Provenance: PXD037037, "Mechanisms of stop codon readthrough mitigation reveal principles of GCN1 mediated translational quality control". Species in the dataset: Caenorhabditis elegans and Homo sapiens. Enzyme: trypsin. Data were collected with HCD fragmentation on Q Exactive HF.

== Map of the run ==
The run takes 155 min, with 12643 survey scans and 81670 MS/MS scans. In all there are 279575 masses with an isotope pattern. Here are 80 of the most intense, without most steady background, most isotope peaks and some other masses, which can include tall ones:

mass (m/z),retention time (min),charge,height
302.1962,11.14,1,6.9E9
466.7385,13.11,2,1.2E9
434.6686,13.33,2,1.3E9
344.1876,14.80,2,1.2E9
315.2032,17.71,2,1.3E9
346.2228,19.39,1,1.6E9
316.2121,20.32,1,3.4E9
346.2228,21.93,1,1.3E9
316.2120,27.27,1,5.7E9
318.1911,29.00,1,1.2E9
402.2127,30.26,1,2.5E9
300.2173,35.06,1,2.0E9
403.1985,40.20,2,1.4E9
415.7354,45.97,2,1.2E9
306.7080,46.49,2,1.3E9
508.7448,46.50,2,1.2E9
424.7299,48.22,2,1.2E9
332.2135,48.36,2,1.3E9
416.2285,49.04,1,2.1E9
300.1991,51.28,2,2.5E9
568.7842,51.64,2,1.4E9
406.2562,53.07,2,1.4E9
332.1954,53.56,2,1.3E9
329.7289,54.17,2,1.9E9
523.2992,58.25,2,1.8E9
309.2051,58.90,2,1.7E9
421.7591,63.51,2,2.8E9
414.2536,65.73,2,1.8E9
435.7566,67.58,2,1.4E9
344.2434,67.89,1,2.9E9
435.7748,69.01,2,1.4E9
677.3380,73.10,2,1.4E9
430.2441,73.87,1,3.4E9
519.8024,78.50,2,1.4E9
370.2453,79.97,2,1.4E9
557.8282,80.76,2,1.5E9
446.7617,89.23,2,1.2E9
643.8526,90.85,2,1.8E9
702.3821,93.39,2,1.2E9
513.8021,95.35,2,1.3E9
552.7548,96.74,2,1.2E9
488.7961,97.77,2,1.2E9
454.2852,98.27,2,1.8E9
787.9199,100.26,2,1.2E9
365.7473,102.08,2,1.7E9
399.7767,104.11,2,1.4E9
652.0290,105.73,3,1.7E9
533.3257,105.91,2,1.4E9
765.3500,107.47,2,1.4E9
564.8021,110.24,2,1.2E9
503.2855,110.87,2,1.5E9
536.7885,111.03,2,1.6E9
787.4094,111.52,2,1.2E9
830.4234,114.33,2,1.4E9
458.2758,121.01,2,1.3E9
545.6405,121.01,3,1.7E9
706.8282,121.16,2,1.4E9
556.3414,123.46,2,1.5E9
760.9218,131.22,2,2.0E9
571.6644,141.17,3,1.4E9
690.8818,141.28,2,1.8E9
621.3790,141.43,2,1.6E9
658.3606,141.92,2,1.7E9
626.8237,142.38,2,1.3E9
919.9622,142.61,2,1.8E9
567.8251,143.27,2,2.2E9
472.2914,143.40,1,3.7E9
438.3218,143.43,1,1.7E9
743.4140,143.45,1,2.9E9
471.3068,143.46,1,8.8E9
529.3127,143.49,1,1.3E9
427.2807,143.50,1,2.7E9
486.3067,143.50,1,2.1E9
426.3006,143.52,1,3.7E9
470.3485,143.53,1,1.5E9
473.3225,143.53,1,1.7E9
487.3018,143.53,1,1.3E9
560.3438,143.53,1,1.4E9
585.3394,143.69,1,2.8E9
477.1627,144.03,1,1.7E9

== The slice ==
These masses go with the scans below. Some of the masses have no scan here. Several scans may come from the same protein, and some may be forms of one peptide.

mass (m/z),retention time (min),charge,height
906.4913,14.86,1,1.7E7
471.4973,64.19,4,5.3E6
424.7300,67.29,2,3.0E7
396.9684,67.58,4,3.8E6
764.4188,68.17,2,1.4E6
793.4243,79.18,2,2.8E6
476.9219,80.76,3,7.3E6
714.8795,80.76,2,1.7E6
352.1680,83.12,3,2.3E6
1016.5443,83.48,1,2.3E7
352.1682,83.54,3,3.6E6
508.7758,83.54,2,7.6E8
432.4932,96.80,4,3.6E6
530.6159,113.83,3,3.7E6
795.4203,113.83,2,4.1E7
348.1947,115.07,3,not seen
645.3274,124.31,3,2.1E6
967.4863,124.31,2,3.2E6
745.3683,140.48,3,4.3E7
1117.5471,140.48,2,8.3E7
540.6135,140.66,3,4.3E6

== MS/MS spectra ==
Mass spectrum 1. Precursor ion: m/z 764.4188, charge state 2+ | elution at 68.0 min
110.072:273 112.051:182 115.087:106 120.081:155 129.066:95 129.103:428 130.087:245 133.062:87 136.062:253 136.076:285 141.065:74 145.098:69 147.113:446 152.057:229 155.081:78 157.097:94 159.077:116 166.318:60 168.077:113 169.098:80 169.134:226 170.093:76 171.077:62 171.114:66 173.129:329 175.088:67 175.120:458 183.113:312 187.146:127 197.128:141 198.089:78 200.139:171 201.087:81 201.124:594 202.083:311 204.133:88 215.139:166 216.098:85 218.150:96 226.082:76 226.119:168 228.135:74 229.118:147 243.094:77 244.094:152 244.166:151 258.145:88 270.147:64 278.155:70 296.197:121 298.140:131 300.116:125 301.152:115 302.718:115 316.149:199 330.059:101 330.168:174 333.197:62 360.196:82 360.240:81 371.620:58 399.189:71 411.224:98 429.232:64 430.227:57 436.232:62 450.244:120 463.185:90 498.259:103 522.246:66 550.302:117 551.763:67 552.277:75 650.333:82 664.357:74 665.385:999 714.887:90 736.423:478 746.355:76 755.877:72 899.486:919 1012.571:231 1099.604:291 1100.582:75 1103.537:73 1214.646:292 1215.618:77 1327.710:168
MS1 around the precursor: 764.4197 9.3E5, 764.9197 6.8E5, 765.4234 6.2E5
Top candidate: VTLDSLYAPHAGKR - high, 99%
Explained peaks:
  110.072 H immonium
  129.066 int AG
  136.076 Y immonium
  169.098 int AP
  173.129 a2
  175.120 y1
  183.113 b2-H2O
  187.146 int TL-CO
  197.128 int TL-H2O
  201.124 b2
  215.139 int TL
  229.118 int LD
  296.197 b3-H2O
  298.140 int LDS-H2O
  316.149 int LDS
  330.168 int TLD
  360.196 y7-NH3++
  360.240 y3
  411.224 b4-H2O
  429.232 b4
  450.244 y8++
  498.259 b5-H2O
  550.302 y10++
  664.357 y12++
  665.385 y6
  714.887 y13++
  736.423 y7
  899.486 y8
  1012.571 y9
  1099.604 y10
  1214.646 y11
  1327.710 y12

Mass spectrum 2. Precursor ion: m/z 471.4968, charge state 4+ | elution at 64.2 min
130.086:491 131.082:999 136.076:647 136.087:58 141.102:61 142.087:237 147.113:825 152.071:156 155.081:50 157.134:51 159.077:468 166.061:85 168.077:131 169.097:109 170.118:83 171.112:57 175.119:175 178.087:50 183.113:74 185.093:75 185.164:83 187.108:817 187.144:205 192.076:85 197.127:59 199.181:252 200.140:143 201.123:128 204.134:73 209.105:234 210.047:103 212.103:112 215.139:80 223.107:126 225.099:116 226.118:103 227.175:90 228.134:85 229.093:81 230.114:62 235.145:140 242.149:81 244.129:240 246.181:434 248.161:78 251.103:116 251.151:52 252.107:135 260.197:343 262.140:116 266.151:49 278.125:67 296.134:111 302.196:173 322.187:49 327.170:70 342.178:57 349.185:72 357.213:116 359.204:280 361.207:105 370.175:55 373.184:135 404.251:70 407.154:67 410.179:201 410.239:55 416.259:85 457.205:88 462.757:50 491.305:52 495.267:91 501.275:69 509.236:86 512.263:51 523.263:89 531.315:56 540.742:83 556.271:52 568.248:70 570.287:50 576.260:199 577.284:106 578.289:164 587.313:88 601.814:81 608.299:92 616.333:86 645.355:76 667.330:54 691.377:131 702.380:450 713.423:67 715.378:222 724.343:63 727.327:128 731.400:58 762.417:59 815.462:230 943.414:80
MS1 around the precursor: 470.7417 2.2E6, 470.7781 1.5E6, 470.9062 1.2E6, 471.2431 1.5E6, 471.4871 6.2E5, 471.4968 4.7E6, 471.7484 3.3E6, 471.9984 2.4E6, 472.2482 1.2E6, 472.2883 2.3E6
Top candidate: SAASHNIGSGK[Carboxymethyl]LGGNLDVK - medium, 70%
Explained peaks:
  130.086 y1-NH3
  131.082 a2
  147.113 y1
  159.077 b2
  212.103 b3-H2O
  228.134 int LGG
  229.093 int GGN
  230.114 b3
  246.181 y2
  278.125 int ASH-H2O
  296.134 int ASH
  342.178 int LGGN
  357.213 int GK[Carboxymethyl]L
  361.207 y3
  410.179 int ASHN
  568.248 b6
  601.814 y12++
  645.355 y6
  702.380 y7
  715.378 y14++
  815.462 y8

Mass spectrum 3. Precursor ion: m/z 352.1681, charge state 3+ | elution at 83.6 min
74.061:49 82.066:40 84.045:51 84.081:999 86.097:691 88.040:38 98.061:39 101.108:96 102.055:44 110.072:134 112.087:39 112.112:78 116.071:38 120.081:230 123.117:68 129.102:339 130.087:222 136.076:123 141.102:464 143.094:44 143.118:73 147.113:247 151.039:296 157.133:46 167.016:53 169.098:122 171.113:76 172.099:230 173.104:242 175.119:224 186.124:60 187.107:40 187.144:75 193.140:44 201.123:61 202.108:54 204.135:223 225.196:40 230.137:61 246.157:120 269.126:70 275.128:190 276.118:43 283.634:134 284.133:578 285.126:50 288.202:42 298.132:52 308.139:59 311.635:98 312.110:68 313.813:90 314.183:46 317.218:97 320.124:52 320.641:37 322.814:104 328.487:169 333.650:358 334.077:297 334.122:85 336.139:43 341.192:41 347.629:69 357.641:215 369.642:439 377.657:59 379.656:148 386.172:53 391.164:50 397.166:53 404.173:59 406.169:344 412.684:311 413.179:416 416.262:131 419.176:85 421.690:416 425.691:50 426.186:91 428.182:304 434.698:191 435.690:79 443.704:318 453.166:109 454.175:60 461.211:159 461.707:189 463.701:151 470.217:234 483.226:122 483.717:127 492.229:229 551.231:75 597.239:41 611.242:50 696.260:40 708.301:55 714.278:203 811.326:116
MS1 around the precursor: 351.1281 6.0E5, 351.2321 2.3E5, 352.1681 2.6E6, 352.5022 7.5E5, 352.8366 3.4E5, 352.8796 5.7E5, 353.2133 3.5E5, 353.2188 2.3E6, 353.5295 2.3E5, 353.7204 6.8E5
Top candidate: APPTFADLGK, carrying a calcium ion in place of two protons (+37.947 Da) at an undetermined site - fairly high, 90%
Explained peaks:
  74.061 y1++
  84.081 K-NH3 immonium
  86.097 L/I immonium
  101.108 K immonium
  120.081 F immonium
  129.102 y1-H2O
  130.087 y1-NH3
  141.102 a2
  147.113 y1
  169.098 b2
  186.124 y2-H2O
  187.107 y2-NH3
  204.135 y2
  317.218 y3
  328.487 y9+++
  336.139 y6-NH3++
  386.172 y7-H2O++
  434.698 y8-H2O++
  443.704 y8++
  453.166 y4-NH3
  483.226 y9-H2O++
  483.717 y9-NH3++
  492.229 y9++

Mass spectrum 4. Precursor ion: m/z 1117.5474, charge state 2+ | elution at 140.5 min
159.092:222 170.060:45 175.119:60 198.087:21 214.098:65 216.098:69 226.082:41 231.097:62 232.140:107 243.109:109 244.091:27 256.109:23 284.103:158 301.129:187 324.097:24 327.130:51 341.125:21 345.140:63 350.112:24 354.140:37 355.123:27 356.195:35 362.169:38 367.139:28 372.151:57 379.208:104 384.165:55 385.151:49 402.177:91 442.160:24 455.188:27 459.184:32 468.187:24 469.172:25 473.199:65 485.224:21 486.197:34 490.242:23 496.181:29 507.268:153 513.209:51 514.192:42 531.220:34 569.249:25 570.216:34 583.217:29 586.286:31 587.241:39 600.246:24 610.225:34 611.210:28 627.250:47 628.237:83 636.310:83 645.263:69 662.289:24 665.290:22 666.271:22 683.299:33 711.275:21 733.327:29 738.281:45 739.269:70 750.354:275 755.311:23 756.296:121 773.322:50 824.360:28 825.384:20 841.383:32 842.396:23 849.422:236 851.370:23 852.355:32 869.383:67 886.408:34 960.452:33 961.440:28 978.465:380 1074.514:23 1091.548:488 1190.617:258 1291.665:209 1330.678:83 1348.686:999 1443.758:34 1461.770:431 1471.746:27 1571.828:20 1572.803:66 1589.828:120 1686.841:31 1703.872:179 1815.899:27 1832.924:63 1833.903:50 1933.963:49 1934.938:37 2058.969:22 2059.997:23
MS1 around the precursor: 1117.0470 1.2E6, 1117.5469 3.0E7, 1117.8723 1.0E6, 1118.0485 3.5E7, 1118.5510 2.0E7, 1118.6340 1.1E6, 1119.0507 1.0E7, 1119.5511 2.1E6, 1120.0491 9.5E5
Top candidate: WNTENQLGTVIEVNEQFGR - high, 99%
Explained peaks:
  159.092 W immonium
  175.119 y1
  198.087 int NT-H2O
  216.098 int NT
  226.082 int EN-H2O
  231.097 int TE
  232.140 y2
  243.109 int NQ
  244.091 int EN
  284.103 b2-NH3
  301.129 b2
  327.130 int NTE-H2O
  345.140 int NTE
  354.140 int ENQ-H2O
  356.195 int NQL
  372.151 int ENQ
  379.208 y3
  384.165 b3-H2O
  385.151 b3-NH3
  402.177 b3
  459.184 int NTEN
  473.199 int TENQ
  490.242 y4-NH3
  507.268 y4
  513.209 b4-H2O
  514.192 b4-NH3
  531.220 b4
  627.250 b5-H2O
  628.237 b5-NH3
  636.310 y5
  645.263 b5
  733.327 y6-NH3
  750.354 y6
  755.311 b6-H2O
  756.296 b6-NH3
  773.322 b6
  849.422 y7
  869.383 b7-NH3
  886.408 b7
  960.452 y8-H2O
  961.440 y8-NH3
  978.465 y8
  1074.514 y9-NH3
  1091.548 y9
  1190.617 y10
  1291.665 y11
  1330.678 y12-H2O
  1348.686 y12
  1443.758 y13-H2O
  1461.770 y13
  1571.828 y14-H2O
  1572.803 y14-NH3
  1589.828 y14
  1686.841 y15-NH3
  1703.872 y15
  1815.899 y16-NH3
  1832.924 y16
  1933.963 y17

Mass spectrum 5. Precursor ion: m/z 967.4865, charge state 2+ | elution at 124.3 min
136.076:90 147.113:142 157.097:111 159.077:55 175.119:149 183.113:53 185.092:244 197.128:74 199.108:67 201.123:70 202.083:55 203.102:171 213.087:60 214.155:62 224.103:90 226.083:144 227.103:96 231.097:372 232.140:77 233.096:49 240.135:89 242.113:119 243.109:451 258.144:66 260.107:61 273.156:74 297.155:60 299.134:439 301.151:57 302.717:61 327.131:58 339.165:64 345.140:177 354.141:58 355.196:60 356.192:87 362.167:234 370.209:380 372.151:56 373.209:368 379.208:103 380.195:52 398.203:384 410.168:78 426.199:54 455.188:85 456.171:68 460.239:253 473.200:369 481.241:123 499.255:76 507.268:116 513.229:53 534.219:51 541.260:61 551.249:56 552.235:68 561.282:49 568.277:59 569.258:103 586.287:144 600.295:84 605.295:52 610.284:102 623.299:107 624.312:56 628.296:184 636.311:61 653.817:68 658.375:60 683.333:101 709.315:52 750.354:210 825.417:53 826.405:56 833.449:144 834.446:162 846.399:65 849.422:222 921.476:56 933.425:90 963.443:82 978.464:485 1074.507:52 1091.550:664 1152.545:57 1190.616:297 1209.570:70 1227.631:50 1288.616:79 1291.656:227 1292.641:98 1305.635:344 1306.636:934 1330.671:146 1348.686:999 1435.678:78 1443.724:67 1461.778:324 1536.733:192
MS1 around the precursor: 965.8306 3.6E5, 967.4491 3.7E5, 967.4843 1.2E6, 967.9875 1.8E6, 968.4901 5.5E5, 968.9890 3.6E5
Compared with scan 4, the neutral mass is about 300.12 Da lighter. The peaks in common include scan 4's y6, y7, y8, y9, y10, y11, y12 and y13. Moved by the same mass: that scan's b4 to 231.097 (b2 here), b5 to 345.140 (b3 here), b6 to 473.200 (b4 here), b7 to 586.287 (b5 here).
Top candidate: TENQLGTVIEVNEQFGR - high, 99%
Explained peaks:
  175.119 y1
  203.102 a2
  213.087 b2-H2O
  231.097 b2
  232.140 y2
  240.135 int GTV-H2O
  258.144 int GTV
  327.131 b3-H2O
  345.140 b3
  354.141 int ENQ-H2O
  356.192 int NQL
  372.151 int ENQ
  379.208 y3
  455.188 b4-H2O
  456.171 b4-NH3
  473.200 b4
  507.268 y4
  568.277 b5-H2O
  569.258 b5-NH3
  586.287 b5
  636.311 y5
  750.354 y6
  825.417 b8-H2O
  849.422 y7
  978.464 y8
  1091.550 y9
  1190.616 y10
  1291.656 y11
  1330.671 y12-H2O
  1348.686 y12
  1461.778 y13

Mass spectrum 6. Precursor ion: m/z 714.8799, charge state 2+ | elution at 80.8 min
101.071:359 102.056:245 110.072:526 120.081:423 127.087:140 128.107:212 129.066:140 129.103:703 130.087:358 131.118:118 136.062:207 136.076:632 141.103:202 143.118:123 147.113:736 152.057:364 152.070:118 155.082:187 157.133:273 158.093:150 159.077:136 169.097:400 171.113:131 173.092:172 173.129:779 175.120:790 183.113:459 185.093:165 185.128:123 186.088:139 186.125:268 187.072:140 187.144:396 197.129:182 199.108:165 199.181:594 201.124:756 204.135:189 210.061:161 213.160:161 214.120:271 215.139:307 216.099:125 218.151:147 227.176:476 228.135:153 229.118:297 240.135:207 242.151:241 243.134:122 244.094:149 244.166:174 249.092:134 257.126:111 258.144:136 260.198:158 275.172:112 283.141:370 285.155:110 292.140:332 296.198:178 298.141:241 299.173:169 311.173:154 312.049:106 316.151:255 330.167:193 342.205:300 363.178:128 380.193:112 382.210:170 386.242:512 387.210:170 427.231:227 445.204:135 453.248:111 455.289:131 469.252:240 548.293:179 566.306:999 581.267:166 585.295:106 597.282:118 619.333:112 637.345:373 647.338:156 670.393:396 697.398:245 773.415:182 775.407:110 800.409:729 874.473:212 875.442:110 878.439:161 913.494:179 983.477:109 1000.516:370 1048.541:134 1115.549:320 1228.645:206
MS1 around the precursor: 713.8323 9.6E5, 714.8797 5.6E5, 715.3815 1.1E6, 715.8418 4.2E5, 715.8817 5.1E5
Against scan 1, this peptide measures about 99.08 Da lighter. Recurring here: that scan's b2. Moved by the same mass: scan 1's y6 to 566.306 (y5 here), y7 to 637.345 (y6 here), y8 to 800.409 (y7 here), y9 to 913.494 (y8 here), y10 to 1000.516 (y9 here).
Top candidate: VTLDSLYAPH[Carbamidomethyl]AGK - fairly high, 90%
Explained peaks:
  110.072 H immonium
  129.103 y1-H2O
  130.087 y1-NH3
  136.076 Y immonium
  147.113 y1
  173.129 a2
  183.113 b2-H2O
  186.125 y2-H2O
  201.124 b2
  204.135 y2
  258.144 y3-NH3
  275.172 y3
  296.198 b3-H2O
  298.141 int LDS-H2O
  316.151 int LDS
  330.167 int TLD
  363.178 int APH[Carbamidomethyl]
  469.252 y4
  566.306 y5
  637.345 y6
  800.409 y7
  913.494 y8
  1000.516 y9
  1115.549 y10
  1228.645 y11

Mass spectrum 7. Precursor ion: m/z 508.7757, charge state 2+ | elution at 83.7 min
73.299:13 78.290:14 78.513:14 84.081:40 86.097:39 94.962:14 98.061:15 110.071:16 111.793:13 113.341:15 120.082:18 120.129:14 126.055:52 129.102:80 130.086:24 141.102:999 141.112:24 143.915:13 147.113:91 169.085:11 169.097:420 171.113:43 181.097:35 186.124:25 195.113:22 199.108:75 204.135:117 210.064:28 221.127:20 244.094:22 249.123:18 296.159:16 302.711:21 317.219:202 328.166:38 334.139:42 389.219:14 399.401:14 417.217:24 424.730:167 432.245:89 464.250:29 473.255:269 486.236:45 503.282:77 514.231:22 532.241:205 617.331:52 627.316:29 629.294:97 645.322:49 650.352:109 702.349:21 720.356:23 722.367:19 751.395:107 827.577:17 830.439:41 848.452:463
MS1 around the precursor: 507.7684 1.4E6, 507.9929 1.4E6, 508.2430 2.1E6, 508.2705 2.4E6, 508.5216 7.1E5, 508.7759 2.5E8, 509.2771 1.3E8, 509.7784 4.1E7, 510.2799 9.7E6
Compared with scan 3, the neutral mass is about 37.95 Da lighter. Shared peaks include that scan's b2, y1, y2 and y3. Shifted by that mass, divided by the ion's charge: that scan's y8++ to 424.730, y9++ to 473.255.
Top candidate: APPTFADLGK - high, 99%
Explained peaks:
  84.081 K-NH3 immonium
  86.097 L/I immonium
  120.082 F immonium
  129.102 y1-H2O
  130.086 y1-NH3
  141.102 a2
  147.113 y1
  169.097 b2
  171.113 int LG
  181.097 int PT-H2O
  186.124 y2-H2O
  195.113 int PP
  199.108 int PT
  204.135 y2
  221.127 int TF-CO
  249.123 int TF
  296.159 int PPT
  317.219 y3
  334.139 int FAD
  417.217 int PTFA
  424.730 y8++
  432.245 y4
  464.250 y9-H2O++
  473.255 y9++
  503.282 y5
  532.241 int PTFAD
  629.294 int PPTFAD
  645.322 int PTFADL
  650.352 y6
  751.395 y7
  830.439 y8-H2O
  848.452 y8

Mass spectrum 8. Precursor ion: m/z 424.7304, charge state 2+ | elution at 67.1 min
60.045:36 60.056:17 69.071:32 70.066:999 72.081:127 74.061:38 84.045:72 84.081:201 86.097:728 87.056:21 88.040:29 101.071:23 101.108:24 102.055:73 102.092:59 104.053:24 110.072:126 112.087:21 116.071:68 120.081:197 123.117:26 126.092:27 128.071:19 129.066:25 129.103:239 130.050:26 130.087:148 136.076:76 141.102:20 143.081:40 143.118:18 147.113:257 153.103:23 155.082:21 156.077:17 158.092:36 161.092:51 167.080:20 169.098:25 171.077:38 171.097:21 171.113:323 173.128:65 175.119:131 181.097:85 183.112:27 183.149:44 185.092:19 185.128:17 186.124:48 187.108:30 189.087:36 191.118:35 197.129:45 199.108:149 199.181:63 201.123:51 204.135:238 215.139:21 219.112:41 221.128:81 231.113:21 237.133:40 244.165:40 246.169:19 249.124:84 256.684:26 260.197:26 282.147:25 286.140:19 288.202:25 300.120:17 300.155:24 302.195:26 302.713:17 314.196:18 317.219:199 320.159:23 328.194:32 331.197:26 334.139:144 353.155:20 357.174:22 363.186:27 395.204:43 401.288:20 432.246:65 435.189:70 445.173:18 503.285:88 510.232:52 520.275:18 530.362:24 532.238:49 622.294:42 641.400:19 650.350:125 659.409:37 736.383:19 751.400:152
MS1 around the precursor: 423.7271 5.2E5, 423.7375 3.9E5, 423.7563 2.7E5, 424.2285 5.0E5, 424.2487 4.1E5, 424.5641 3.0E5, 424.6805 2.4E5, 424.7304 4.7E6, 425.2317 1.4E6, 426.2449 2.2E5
Compared with scan 7, this peptide measures about 168.09 Da lighter. The peaks in common include scan 7's y1, y2, y3, y4, y5, y6 and y7.
Top candidate: PTFADLGK - high, 99%
Explained peaks:
  70.066 P immonium
  74.061 T immonium
  84.081 K-NH3 immonium
  86.097 L/I immonium
  88.040 D immonium
  101.108 K immonium
  120.081 F immonium
  129.103 y1-H2O
  130.087 y1-NH3
  147.113 y1
  171.113 a2
  181.097 b2-H2O
  186.124 y2-H2O
  187.108 y2-NH3
  191.118 int FA-CO
  199.108 b2
  204.135 y2
  219.112 int FA
  221.128 int TF-CO
  231.113 int TF-H2O
  249.124 int TF
  286.140 int DLG
  300.155 int ADL
  317.219 y3
  320.159 int TFA
  334.139 int FAD
  357.174 int ADLG
  432.246 y4
  435.189 int TFAD
  503.285 y5
  532.238 b5
  650.350 y6
  751.400 y7

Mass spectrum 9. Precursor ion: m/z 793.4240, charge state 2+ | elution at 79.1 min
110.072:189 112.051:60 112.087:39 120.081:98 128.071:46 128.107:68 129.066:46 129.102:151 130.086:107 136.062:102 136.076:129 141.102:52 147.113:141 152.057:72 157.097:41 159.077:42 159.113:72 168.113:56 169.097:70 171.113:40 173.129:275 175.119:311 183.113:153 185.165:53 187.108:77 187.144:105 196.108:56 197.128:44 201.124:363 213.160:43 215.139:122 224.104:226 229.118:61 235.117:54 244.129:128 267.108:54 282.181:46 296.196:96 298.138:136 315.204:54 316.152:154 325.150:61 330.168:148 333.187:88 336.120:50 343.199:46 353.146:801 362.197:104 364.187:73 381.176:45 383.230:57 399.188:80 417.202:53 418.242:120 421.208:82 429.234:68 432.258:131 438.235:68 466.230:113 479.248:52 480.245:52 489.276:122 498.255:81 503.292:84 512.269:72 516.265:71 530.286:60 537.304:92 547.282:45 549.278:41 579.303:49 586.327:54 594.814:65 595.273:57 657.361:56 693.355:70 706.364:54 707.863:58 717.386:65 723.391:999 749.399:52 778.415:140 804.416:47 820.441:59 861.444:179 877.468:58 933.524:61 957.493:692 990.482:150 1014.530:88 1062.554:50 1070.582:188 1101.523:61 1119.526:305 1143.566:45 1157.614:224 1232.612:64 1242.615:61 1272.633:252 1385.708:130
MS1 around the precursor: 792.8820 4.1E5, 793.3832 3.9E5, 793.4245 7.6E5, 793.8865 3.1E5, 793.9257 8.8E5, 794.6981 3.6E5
Compared with scan 1, the neutral mass is about 58.01 Da heavier. Shared peaks include that scan's b2, b4 and y1. Shifted by that mass, divided by the ion's charge: that scan's y3 to 418.242, y6 to 723.391, y8 to 957.493, y8++ to 479.248, y9 to 1070.582.
Top candidate: VTLDSLYAPHAGK[Carboxymethyl]R - medium, 75%
Explained peaks:
  110.072 H immonium
  112.087 R-NH3 immonium
  129.066 int AG
  136.076 Y immonium
  141.102 int AP-CO
  169.097 int AP
  173.129 a2
  175.119 y1
  183.113 b2-H2O
  187.144 int TL-CO
  197.128 int TL-H2O
  201.124 b2
  215.139 int TL
  229.118 int LD
  235.117 int PH
  244.129 int GK[Carboxymethyl]
  296.196 b3-H2O
  298.138 int LDS-H2O
  316.152 int LDS
  330.168 int TLD
  364.187 int SLY
  418.242 y3
  429.234 b4
  479.248 y8++
  489.276 y4
  498.255 b5-H2O
  516.265 b5
  549.278 b10++
  579.303 y10++
  693.355 y12++
  706.364 b13++
  723.391 y6
  957.493 y8
  1070.582 y9
  1157.614 y10
  1272.633 y11
  1385.708 y12

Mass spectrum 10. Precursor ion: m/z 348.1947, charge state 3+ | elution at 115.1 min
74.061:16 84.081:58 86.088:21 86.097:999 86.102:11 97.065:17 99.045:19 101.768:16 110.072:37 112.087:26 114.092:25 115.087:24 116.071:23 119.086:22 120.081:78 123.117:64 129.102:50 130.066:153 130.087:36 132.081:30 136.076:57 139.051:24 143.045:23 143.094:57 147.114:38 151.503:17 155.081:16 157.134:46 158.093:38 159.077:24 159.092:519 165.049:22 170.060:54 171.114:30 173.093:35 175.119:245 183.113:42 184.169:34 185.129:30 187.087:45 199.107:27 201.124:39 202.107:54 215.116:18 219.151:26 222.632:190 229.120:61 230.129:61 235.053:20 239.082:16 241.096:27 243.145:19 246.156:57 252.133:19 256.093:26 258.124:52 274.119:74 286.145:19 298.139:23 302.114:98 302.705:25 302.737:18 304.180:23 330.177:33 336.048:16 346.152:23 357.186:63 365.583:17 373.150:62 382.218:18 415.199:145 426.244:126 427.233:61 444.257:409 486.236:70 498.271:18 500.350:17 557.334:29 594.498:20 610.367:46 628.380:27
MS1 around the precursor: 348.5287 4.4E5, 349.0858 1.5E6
Top candidate: LDWALPTAR - high, 99%
Explained peaks:
  74.061 T immonium
  86.097 L/I immonium
  112.087 R-NH3 immonium
  155.081 int TA-H2O
  157.134 int AL-CO
  158.093 y1-NH3
  159.092 W immonium
  171.114 int PT-CO
  173.093 int TA
  175.119 y1
  185.129 int AL
  199.107 int PT
  201.124 a2
  222.632 y4++
  229.120 b2
  230.129 int WA-CO
  246.156 y2
  258.124 int WA
  274.119 int DW-CO
  302.114 int DW
  330.177 y3-NH3
  373.150 int DWA
  415.199 b3
  426.244 y4-H2O
  427.233 y4-NH3
  444.257 y4
  486.236 b4
  610.367 y6-H2O
  628.380 y6

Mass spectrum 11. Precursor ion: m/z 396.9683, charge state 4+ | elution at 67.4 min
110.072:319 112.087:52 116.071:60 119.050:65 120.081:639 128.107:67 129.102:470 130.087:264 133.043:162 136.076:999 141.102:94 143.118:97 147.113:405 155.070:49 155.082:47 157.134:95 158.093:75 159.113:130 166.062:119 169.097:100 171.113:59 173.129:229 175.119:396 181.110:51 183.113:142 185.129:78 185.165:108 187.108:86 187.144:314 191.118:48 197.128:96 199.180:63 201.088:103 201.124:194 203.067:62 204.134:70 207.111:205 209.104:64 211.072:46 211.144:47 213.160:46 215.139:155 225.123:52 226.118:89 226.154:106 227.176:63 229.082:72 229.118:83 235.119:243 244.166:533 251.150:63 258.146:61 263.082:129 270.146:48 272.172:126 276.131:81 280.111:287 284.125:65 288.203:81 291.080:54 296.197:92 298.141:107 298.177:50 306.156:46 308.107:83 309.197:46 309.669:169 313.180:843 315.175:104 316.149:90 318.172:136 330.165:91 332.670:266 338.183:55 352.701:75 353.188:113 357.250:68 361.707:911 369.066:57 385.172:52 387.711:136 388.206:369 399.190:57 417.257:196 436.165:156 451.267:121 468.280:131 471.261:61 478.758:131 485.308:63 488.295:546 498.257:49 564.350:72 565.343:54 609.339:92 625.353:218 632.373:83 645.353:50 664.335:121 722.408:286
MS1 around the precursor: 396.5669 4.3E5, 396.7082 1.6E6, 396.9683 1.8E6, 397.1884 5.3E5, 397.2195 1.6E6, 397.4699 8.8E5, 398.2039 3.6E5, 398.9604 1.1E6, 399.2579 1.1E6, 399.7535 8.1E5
Against scan 1, the neutral mass is about 57.02 Da heavier. The peaks in common include that scan's b2 and y1. Moved by the same mass, divided by the ion's charge: scan 1's y3 to 417.257, y6 to 722.408, y8++ to 478.758.
Top candidate: VTLDSLYAPHAGK[Carbamidomethyl]R - medium, 75%
Explained peaks:
  110.072 H immonium
  112.087 R-NH3 immonium
  136.076 Y immonium
  158.093 y1-NH3
  173.129 a2
  175.119 y1
  183.113 b2-H2O
  201.124 b2
  296.197 b3-H2O
  298.141 int LDS-H2O
  306.156 int APH
  313.180 y5++
  316.149 int LDS
  330.165 int TLD
  361.707 y6++
  417.257 y3
  478.758 y8++
  488.295 y4
  498.257 b5-H2O
  625.353 y5
  722.408 y6

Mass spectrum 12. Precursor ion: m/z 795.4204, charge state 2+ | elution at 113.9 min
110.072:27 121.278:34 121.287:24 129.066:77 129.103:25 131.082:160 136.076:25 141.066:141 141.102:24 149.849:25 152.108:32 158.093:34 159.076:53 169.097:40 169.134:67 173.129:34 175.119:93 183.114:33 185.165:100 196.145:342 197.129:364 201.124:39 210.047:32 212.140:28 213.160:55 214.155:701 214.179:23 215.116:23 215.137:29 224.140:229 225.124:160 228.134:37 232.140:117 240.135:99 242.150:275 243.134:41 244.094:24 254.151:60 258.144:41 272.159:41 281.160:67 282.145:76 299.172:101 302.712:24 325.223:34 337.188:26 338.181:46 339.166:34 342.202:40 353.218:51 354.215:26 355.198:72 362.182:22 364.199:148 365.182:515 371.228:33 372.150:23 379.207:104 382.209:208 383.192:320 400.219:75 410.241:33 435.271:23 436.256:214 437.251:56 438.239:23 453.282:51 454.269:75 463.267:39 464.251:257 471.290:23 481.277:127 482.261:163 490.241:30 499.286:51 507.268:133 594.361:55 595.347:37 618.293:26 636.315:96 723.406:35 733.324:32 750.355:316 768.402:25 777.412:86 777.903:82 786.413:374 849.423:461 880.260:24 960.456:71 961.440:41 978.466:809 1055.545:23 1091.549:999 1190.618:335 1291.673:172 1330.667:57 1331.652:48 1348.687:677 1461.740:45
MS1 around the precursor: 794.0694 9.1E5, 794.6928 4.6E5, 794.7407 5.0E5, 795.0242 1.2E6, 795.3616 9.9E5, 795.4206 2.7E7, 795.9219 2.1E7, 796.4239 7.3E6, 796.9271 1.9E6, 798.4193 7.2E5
Relative to scan 5, the neutral mass is about 344.13 Da lighter. Recurring here: that scan's y5, y6, y7, y8, y9, y10, y11 and y12. Moved by the same mass: that scan's b5 to 242.150 (b2 here).
Top candidate: QLGTVIEVNEQFGR - high, 99%
Explained peaks:
  131.082 int GT-CO
  141.066 int GT-H2O
  158.093 y1-NH3
  159.076 int GT
  173.129 int TV-CO
  175.119 y1
  183.114 int TV-H2O
  185.165 int VI-CO
  201.124 int TV
  213.160 int VI
  214.155 a2
  215.116 y2-NH3
  215.137 int IE-CO
  224.140 b2-H2O
  225.124 b2-NH3
  232.140 y2
  240.135 int GTV-H2O
  242.150 b2
  243.134 int IE
  244.094 int NE
  254.151 int LGT-H2O
  258.144 int GTV
  272.159 int LGT
  281.160 b3-H2O
  282.145 b3-NH3
  299.172 b3
  342.202 int VIE
  362.182 y3-NH3
  371.228 int LGTV
  372.150 int NEQ
  379.207 y3
  382.209 b4-H2O
  383.192 b4-NH3
  400.219 b4
  471.290 a5
  481.277 b5-H2O
  482.261 b5-NH3
  490.241 y4-NH3
  499.286 b5
  507.268 y4
  594.361 b6-H2O
  595.347 b6-NH3
  618.293 y5-H2O
  636.315 y5
  723.406 b7-H2O
  733.324 y6-NH3
  750.355 y6
  786.413 prec-H2O++
  849.423 y7
  960.456 y8-H2O
  961.440 y8-NH3
  978.466 y8
  1091.549 y9
  1190.618 y10
  1291.673 y11
  1330.667 y12-H2O
  1331.652 y12-NH3
  1348.687 y12

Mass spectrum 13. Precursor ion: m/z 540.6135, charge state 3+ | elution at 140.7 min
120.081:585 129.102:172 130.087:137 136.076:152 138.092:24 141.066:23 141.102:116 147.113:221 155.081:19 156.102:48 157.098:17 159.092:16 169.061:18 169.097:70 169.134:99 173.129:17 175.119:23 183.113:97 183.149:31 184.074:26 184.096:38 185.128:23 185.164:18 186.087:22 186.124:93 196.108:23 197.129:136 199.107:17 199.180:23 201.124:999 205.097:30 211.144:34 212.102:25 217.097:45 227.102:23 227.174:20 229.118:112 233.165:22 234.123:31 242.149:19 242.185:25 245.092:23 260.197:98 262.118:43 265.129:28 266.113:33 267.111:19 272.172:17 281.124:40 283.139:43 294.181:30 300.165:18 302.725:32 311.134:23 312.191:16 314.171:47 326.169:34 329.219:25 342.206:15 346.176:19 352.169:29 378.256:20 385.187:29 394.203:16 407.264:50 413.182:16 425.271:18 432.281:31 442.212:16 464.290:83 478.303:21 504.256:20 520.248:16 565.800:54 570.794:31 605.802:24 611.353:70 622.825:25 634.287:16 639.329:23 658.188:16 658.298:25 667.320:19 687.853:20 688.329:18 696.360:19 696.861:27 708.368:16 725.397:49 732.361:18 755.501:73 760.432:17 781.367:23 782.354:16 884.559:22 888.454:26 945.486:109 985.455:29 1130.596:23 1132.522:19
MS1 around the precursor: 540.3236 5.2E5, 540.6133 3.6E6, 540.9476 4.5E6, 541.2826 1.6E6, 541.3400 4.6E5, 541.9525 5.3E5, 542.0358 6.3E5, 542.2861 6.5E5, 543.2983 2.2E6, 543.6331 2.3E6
Top candidate: DLFNK[Carbamidomethyl]GYNFGFLK - fairly high, 90%
Explained peaks:
  120.081 F immonium
  129.102 y1-H2O
  130.087 y1-NH3
  136.076 Y immonium
  147.113 y1
  201.124 a2
  205.097 int FG
  229.118 b2
  234.123 int FN-CO
  242.185 y2-H2O
  260.197 y2
  262.118 int FN
  272.172 int NK[Carbamidomethyl]-CO
  300.165 int NK[Carbamidomethyl]
  407.264 y3
  464.290 y4
  504.256 int FNK[Carbamidomethyl]G
  520.248 int NK[Carbamidomethyl]GY
  565.800 y9++
  611.353 y5
  622.825 y10++
  687.853 y11-NH3++
  696.360 y11++
  696.861 y11++ M+1
  708.368 y6-NH3
  725.397 y6
  732.361 b6
  888.454 y7
  945.486 y8
  1130.596 y9

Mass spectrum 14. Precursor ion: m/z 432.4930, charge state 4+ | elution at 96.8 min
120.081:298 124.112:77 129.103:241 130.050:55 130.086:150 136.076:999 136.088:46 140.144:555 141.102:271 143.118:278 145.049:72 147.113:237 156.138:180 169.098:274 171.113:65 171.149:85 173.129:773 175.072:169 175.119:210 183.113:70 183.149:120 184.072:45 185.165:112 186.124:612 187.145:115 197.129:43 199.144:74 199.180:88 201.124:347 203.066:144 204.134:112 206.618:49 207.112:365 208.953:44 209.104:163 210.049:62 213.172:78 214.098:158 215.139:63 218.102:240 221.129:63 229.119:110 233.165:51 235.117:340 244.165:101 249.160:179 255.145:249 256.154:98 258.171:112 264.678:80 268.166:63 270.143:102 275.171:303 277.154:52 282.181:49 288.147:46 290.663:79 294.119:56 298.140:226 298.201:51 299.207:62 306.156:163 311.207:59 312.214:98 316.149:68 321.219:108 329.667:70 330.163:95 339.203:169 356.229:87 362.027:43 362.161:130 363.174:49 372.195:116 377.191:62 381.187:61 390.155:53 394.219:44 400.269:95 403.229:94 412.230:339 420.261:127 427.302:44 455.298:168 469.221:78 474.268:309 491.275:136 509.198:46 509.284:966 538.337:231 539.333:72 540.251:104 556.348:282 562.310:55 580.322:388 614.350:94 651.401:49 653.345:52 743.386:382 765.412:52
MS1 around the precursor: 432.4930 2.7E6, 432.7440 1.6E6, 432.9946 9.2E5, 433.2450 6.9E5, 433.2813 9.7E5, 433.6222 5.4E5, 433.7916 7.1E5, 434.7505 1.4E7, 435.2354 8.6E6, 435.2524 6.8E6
Relative to scan 6, the neutral mass is about 298.20 Da heavier. Recurring here: that scan's y1, y2 and y3.
Top candidate: GLK[Carbamidomethyl]VTLDSLYAPHAGK - medium, 70%
Explained peaks:
  129.103 y1-H2O
  130.086 y1-NH3
  136.076 Y immonium
  143.118 a2
  147.113 y1
  171.113 b2
  186.124 y2-H2O
  204.134 y2
  206.618 y4++
  255.145 y5++
  275.171 y3
  290.663 y6++
  298.140 int LDS-H2O
  306.156 int APH
  316.149 int LDS
  330.163 int TLD
  339.203 b3-NH3
  356.229 b3
  372.195 y7++
  377.191 int APHA
  394.219 y4-H2O
  412.230 y4
  427.302 a4
  455.298 b4
  469.221 int YAPH
  509.284 y5
  538.337 b5-H2O
  556.348 b5
  580.322 y6
  743.386 y7

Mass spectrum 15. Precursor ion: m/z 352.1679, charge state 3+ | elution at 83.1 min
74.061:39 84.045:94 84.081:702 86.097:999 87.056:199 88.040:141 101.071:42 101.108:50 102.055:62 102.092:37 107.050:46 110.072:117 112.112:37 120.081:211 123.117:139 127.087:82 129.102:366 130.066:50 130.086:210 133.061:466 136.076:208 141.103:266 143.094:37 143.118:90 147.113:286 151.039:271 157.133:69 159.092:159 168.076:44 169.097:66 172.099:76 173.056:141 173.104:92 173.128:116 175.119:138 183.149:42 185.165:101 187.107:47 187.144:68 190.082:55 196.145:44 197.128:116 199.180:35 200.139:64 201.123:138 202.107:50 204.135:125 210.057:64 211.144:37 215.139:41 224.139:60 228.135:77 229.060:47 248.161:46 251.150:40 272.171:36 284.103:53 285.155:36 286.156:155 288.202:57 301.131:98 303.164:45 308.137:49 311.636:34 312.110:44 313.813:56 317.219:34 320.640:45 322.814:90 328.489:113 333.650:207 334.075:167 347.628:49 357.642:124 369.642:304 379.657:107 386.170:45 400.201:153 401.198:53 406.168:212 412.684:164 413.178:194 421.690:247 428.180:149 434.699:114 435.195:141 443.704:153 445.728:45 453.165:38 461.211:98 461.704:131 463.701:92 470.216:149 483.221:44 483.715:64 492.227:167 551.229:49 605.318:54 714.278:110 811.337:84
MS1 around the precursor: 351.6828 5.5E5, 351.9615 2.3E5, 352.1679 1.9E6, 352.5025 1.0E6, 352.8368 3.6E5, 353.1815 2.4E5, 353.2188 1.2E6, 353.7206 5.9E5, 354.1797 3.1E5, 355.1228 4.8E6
Same precursor as scan 3. Recurring here: scan 3's b2, y1, y1++, y2, y3, y8++, y9++ and y9+++.
Top candidate: APPTFADLGK plus a calcium ion in place of two protons (+37.947 Da), site not determined - fairly high, 90%
Explained peaks:
  74.061 y1++
  84.081 K-NH3 immonium
  86.097 L/I immonium
  101.108 K immonium
  120.081 F immonium
  129.102 y1-H2O
  130.086 y1-NH3
  141.103 a2
  147.113 y1
  169.097 b2
  187.107 y2-NH3
  204.135 y2
  317.219 y3
  328.489 y9+++
  386.170 y7-H2O++
  434.699 y8-H2O++
  435.195 y8-NH3++
  443.704 y8++
  453.165 y4-NH3
  483.221 y9-H2O++
  483.715 y9-NH3++
  492.227 y9++

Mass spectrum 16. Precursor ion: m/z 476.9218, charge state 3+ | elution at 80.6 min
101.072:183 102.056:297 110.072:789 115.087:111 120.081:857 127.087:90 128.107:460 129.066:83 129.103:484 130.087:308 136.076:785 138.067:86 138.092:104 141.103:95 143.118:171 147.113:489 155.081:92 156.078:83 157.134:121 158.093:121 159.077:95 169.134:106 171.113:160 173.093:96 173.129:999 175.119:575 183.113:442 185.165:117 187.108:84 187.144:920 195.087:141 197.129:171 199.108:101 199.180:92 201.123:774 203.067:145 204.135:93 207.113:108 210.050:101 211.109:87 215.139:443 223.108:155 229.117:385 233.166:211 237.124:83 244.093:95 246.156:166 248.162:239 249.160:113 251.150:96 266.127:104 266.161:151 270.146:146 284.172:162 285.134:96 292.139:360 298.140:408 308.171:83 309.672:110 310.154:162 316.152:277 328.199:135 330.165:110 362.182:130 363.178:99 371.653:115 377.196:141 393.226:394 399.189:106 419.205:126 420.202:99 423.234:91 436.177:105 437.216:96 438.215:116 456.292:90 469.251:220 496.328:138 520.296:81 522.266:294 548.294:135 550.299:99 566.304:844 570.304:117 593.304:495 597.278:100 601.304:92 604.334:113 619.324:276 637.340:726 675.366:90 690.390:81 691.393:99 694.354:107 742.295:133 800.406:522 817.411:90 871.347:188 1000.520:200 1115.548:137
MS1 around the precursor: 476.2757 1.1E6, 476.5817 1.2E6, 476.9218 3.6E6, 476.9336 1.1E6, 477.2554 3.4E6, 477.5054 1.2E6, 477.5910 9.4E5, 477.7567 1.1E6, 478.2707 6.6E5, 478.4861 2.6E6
Same neutral mass as scan 6, at another charge and at about the same time. Shared peaks include scan 6's y1, y2, y4, y5, y6, y7, y9 and y10.
Top candidate: VTLDSLYAPH[Carbamidomethyl]AGK - fairly high, 85%
Explained peaks:
  110.072 H immonium
  129.103 y1-H2O
  130.087 y1-NH3
  136.076 Y immonium
  138.092 y3++
  147.113 y1
  173.129 a2
  183.113 b2-H2O
  187.108 y2-NH3
  201.123 b2
  204.135 y2
  298.140 int LDS-H2O
  316.152 int LDS
  330.165 int TLD
  363.178 int APH[Carbamidomethyl]
  420.202 int PH[Carbamidomethyl]AG
  469.251 y4
  566.304 y5
  637.340 y6
  800.406 y7
  1000.520 y9
  1115.548 y10

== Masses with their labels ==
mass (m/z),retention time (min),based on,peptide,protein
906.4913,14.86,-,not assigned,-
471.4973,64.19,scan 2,SAASHNIGSGK[Carboxymethyl]LGGNLDVK (uncertain),"vdac-1, if the peptide is right"
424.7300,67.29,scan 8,PTFADLGK,vdac-1
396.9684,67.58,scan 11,VTLDSLYAPHAGK[Carbamidomethyl]R (uncertain),"vdac-1, if the peptide is right"
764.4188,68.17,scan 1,VTLDSLYAPHAGKR,vdac-1
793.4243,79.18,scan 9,VTLDSLYAPHAGK[Carboxymethyl]R (uncertain),"vdac-1, if the peptide is right"
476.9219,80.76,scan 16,VTLDSLYAPH[Carbamidomethyl]AGK,vdac-1
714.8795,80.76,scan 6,VTLDSLYAPH[Carbamidomethyl]AGK,vdac-1
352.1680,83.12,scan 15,"APPTFADLGK, carrying a calcium ion in place of two protons (+37.947 Da) at an undetermined site",vdac-1
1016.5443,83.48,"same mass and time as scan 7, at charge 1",APPTFADLGK,vdac-1
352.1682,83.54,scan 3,"APPTFADLGK, carrying a calcium ion in place of two protons (+37.947 Da) at an undetermined site",vdac-1
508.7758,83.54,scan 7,APPTFADLGK,vdac-1
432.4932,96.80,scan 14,GLK[Carbamidomethyl]VTLDSLYAPHAGK (uncertain),"vdac-1, if the peptide is right"
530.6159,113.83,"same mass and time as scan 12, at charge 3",QLGTVIEVNEQFGR,vdac-1
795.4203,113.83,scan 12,QLGTVIEVNEQFGR,vdac-1
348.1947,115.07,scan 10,LDWALPTAR,vdac-1
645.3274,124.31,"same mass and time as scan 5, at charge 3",TENQLGTVIEVNEQFGR,vdac-1
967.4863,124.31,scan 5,TENQLGTVIEVNEQFGR,vdac-1
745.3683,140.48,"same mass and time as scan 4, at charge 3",WNTENQLGTVIEVNEQFGR,vdac-1
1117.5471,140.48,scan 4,WNTENQLGTVIEVNEQFGR,vdac-1
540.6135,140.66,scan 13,DLFNK[Carbamidomethyl]GYNFGFLK,vdac-1

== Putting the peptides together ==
- Scans 1, 3, 4, 5, 6, 7, 8, 10, 12, 13, 15 and 16: 9 peptides of Probable voltage-dependent anion-selective channel (vdac-1, Q21752). These scans cover residues 2-11, 15-27, 76-94, 98-111 and 117-125 of its 283 residues. Scans 2, 9, 11 and 14 may belong here too.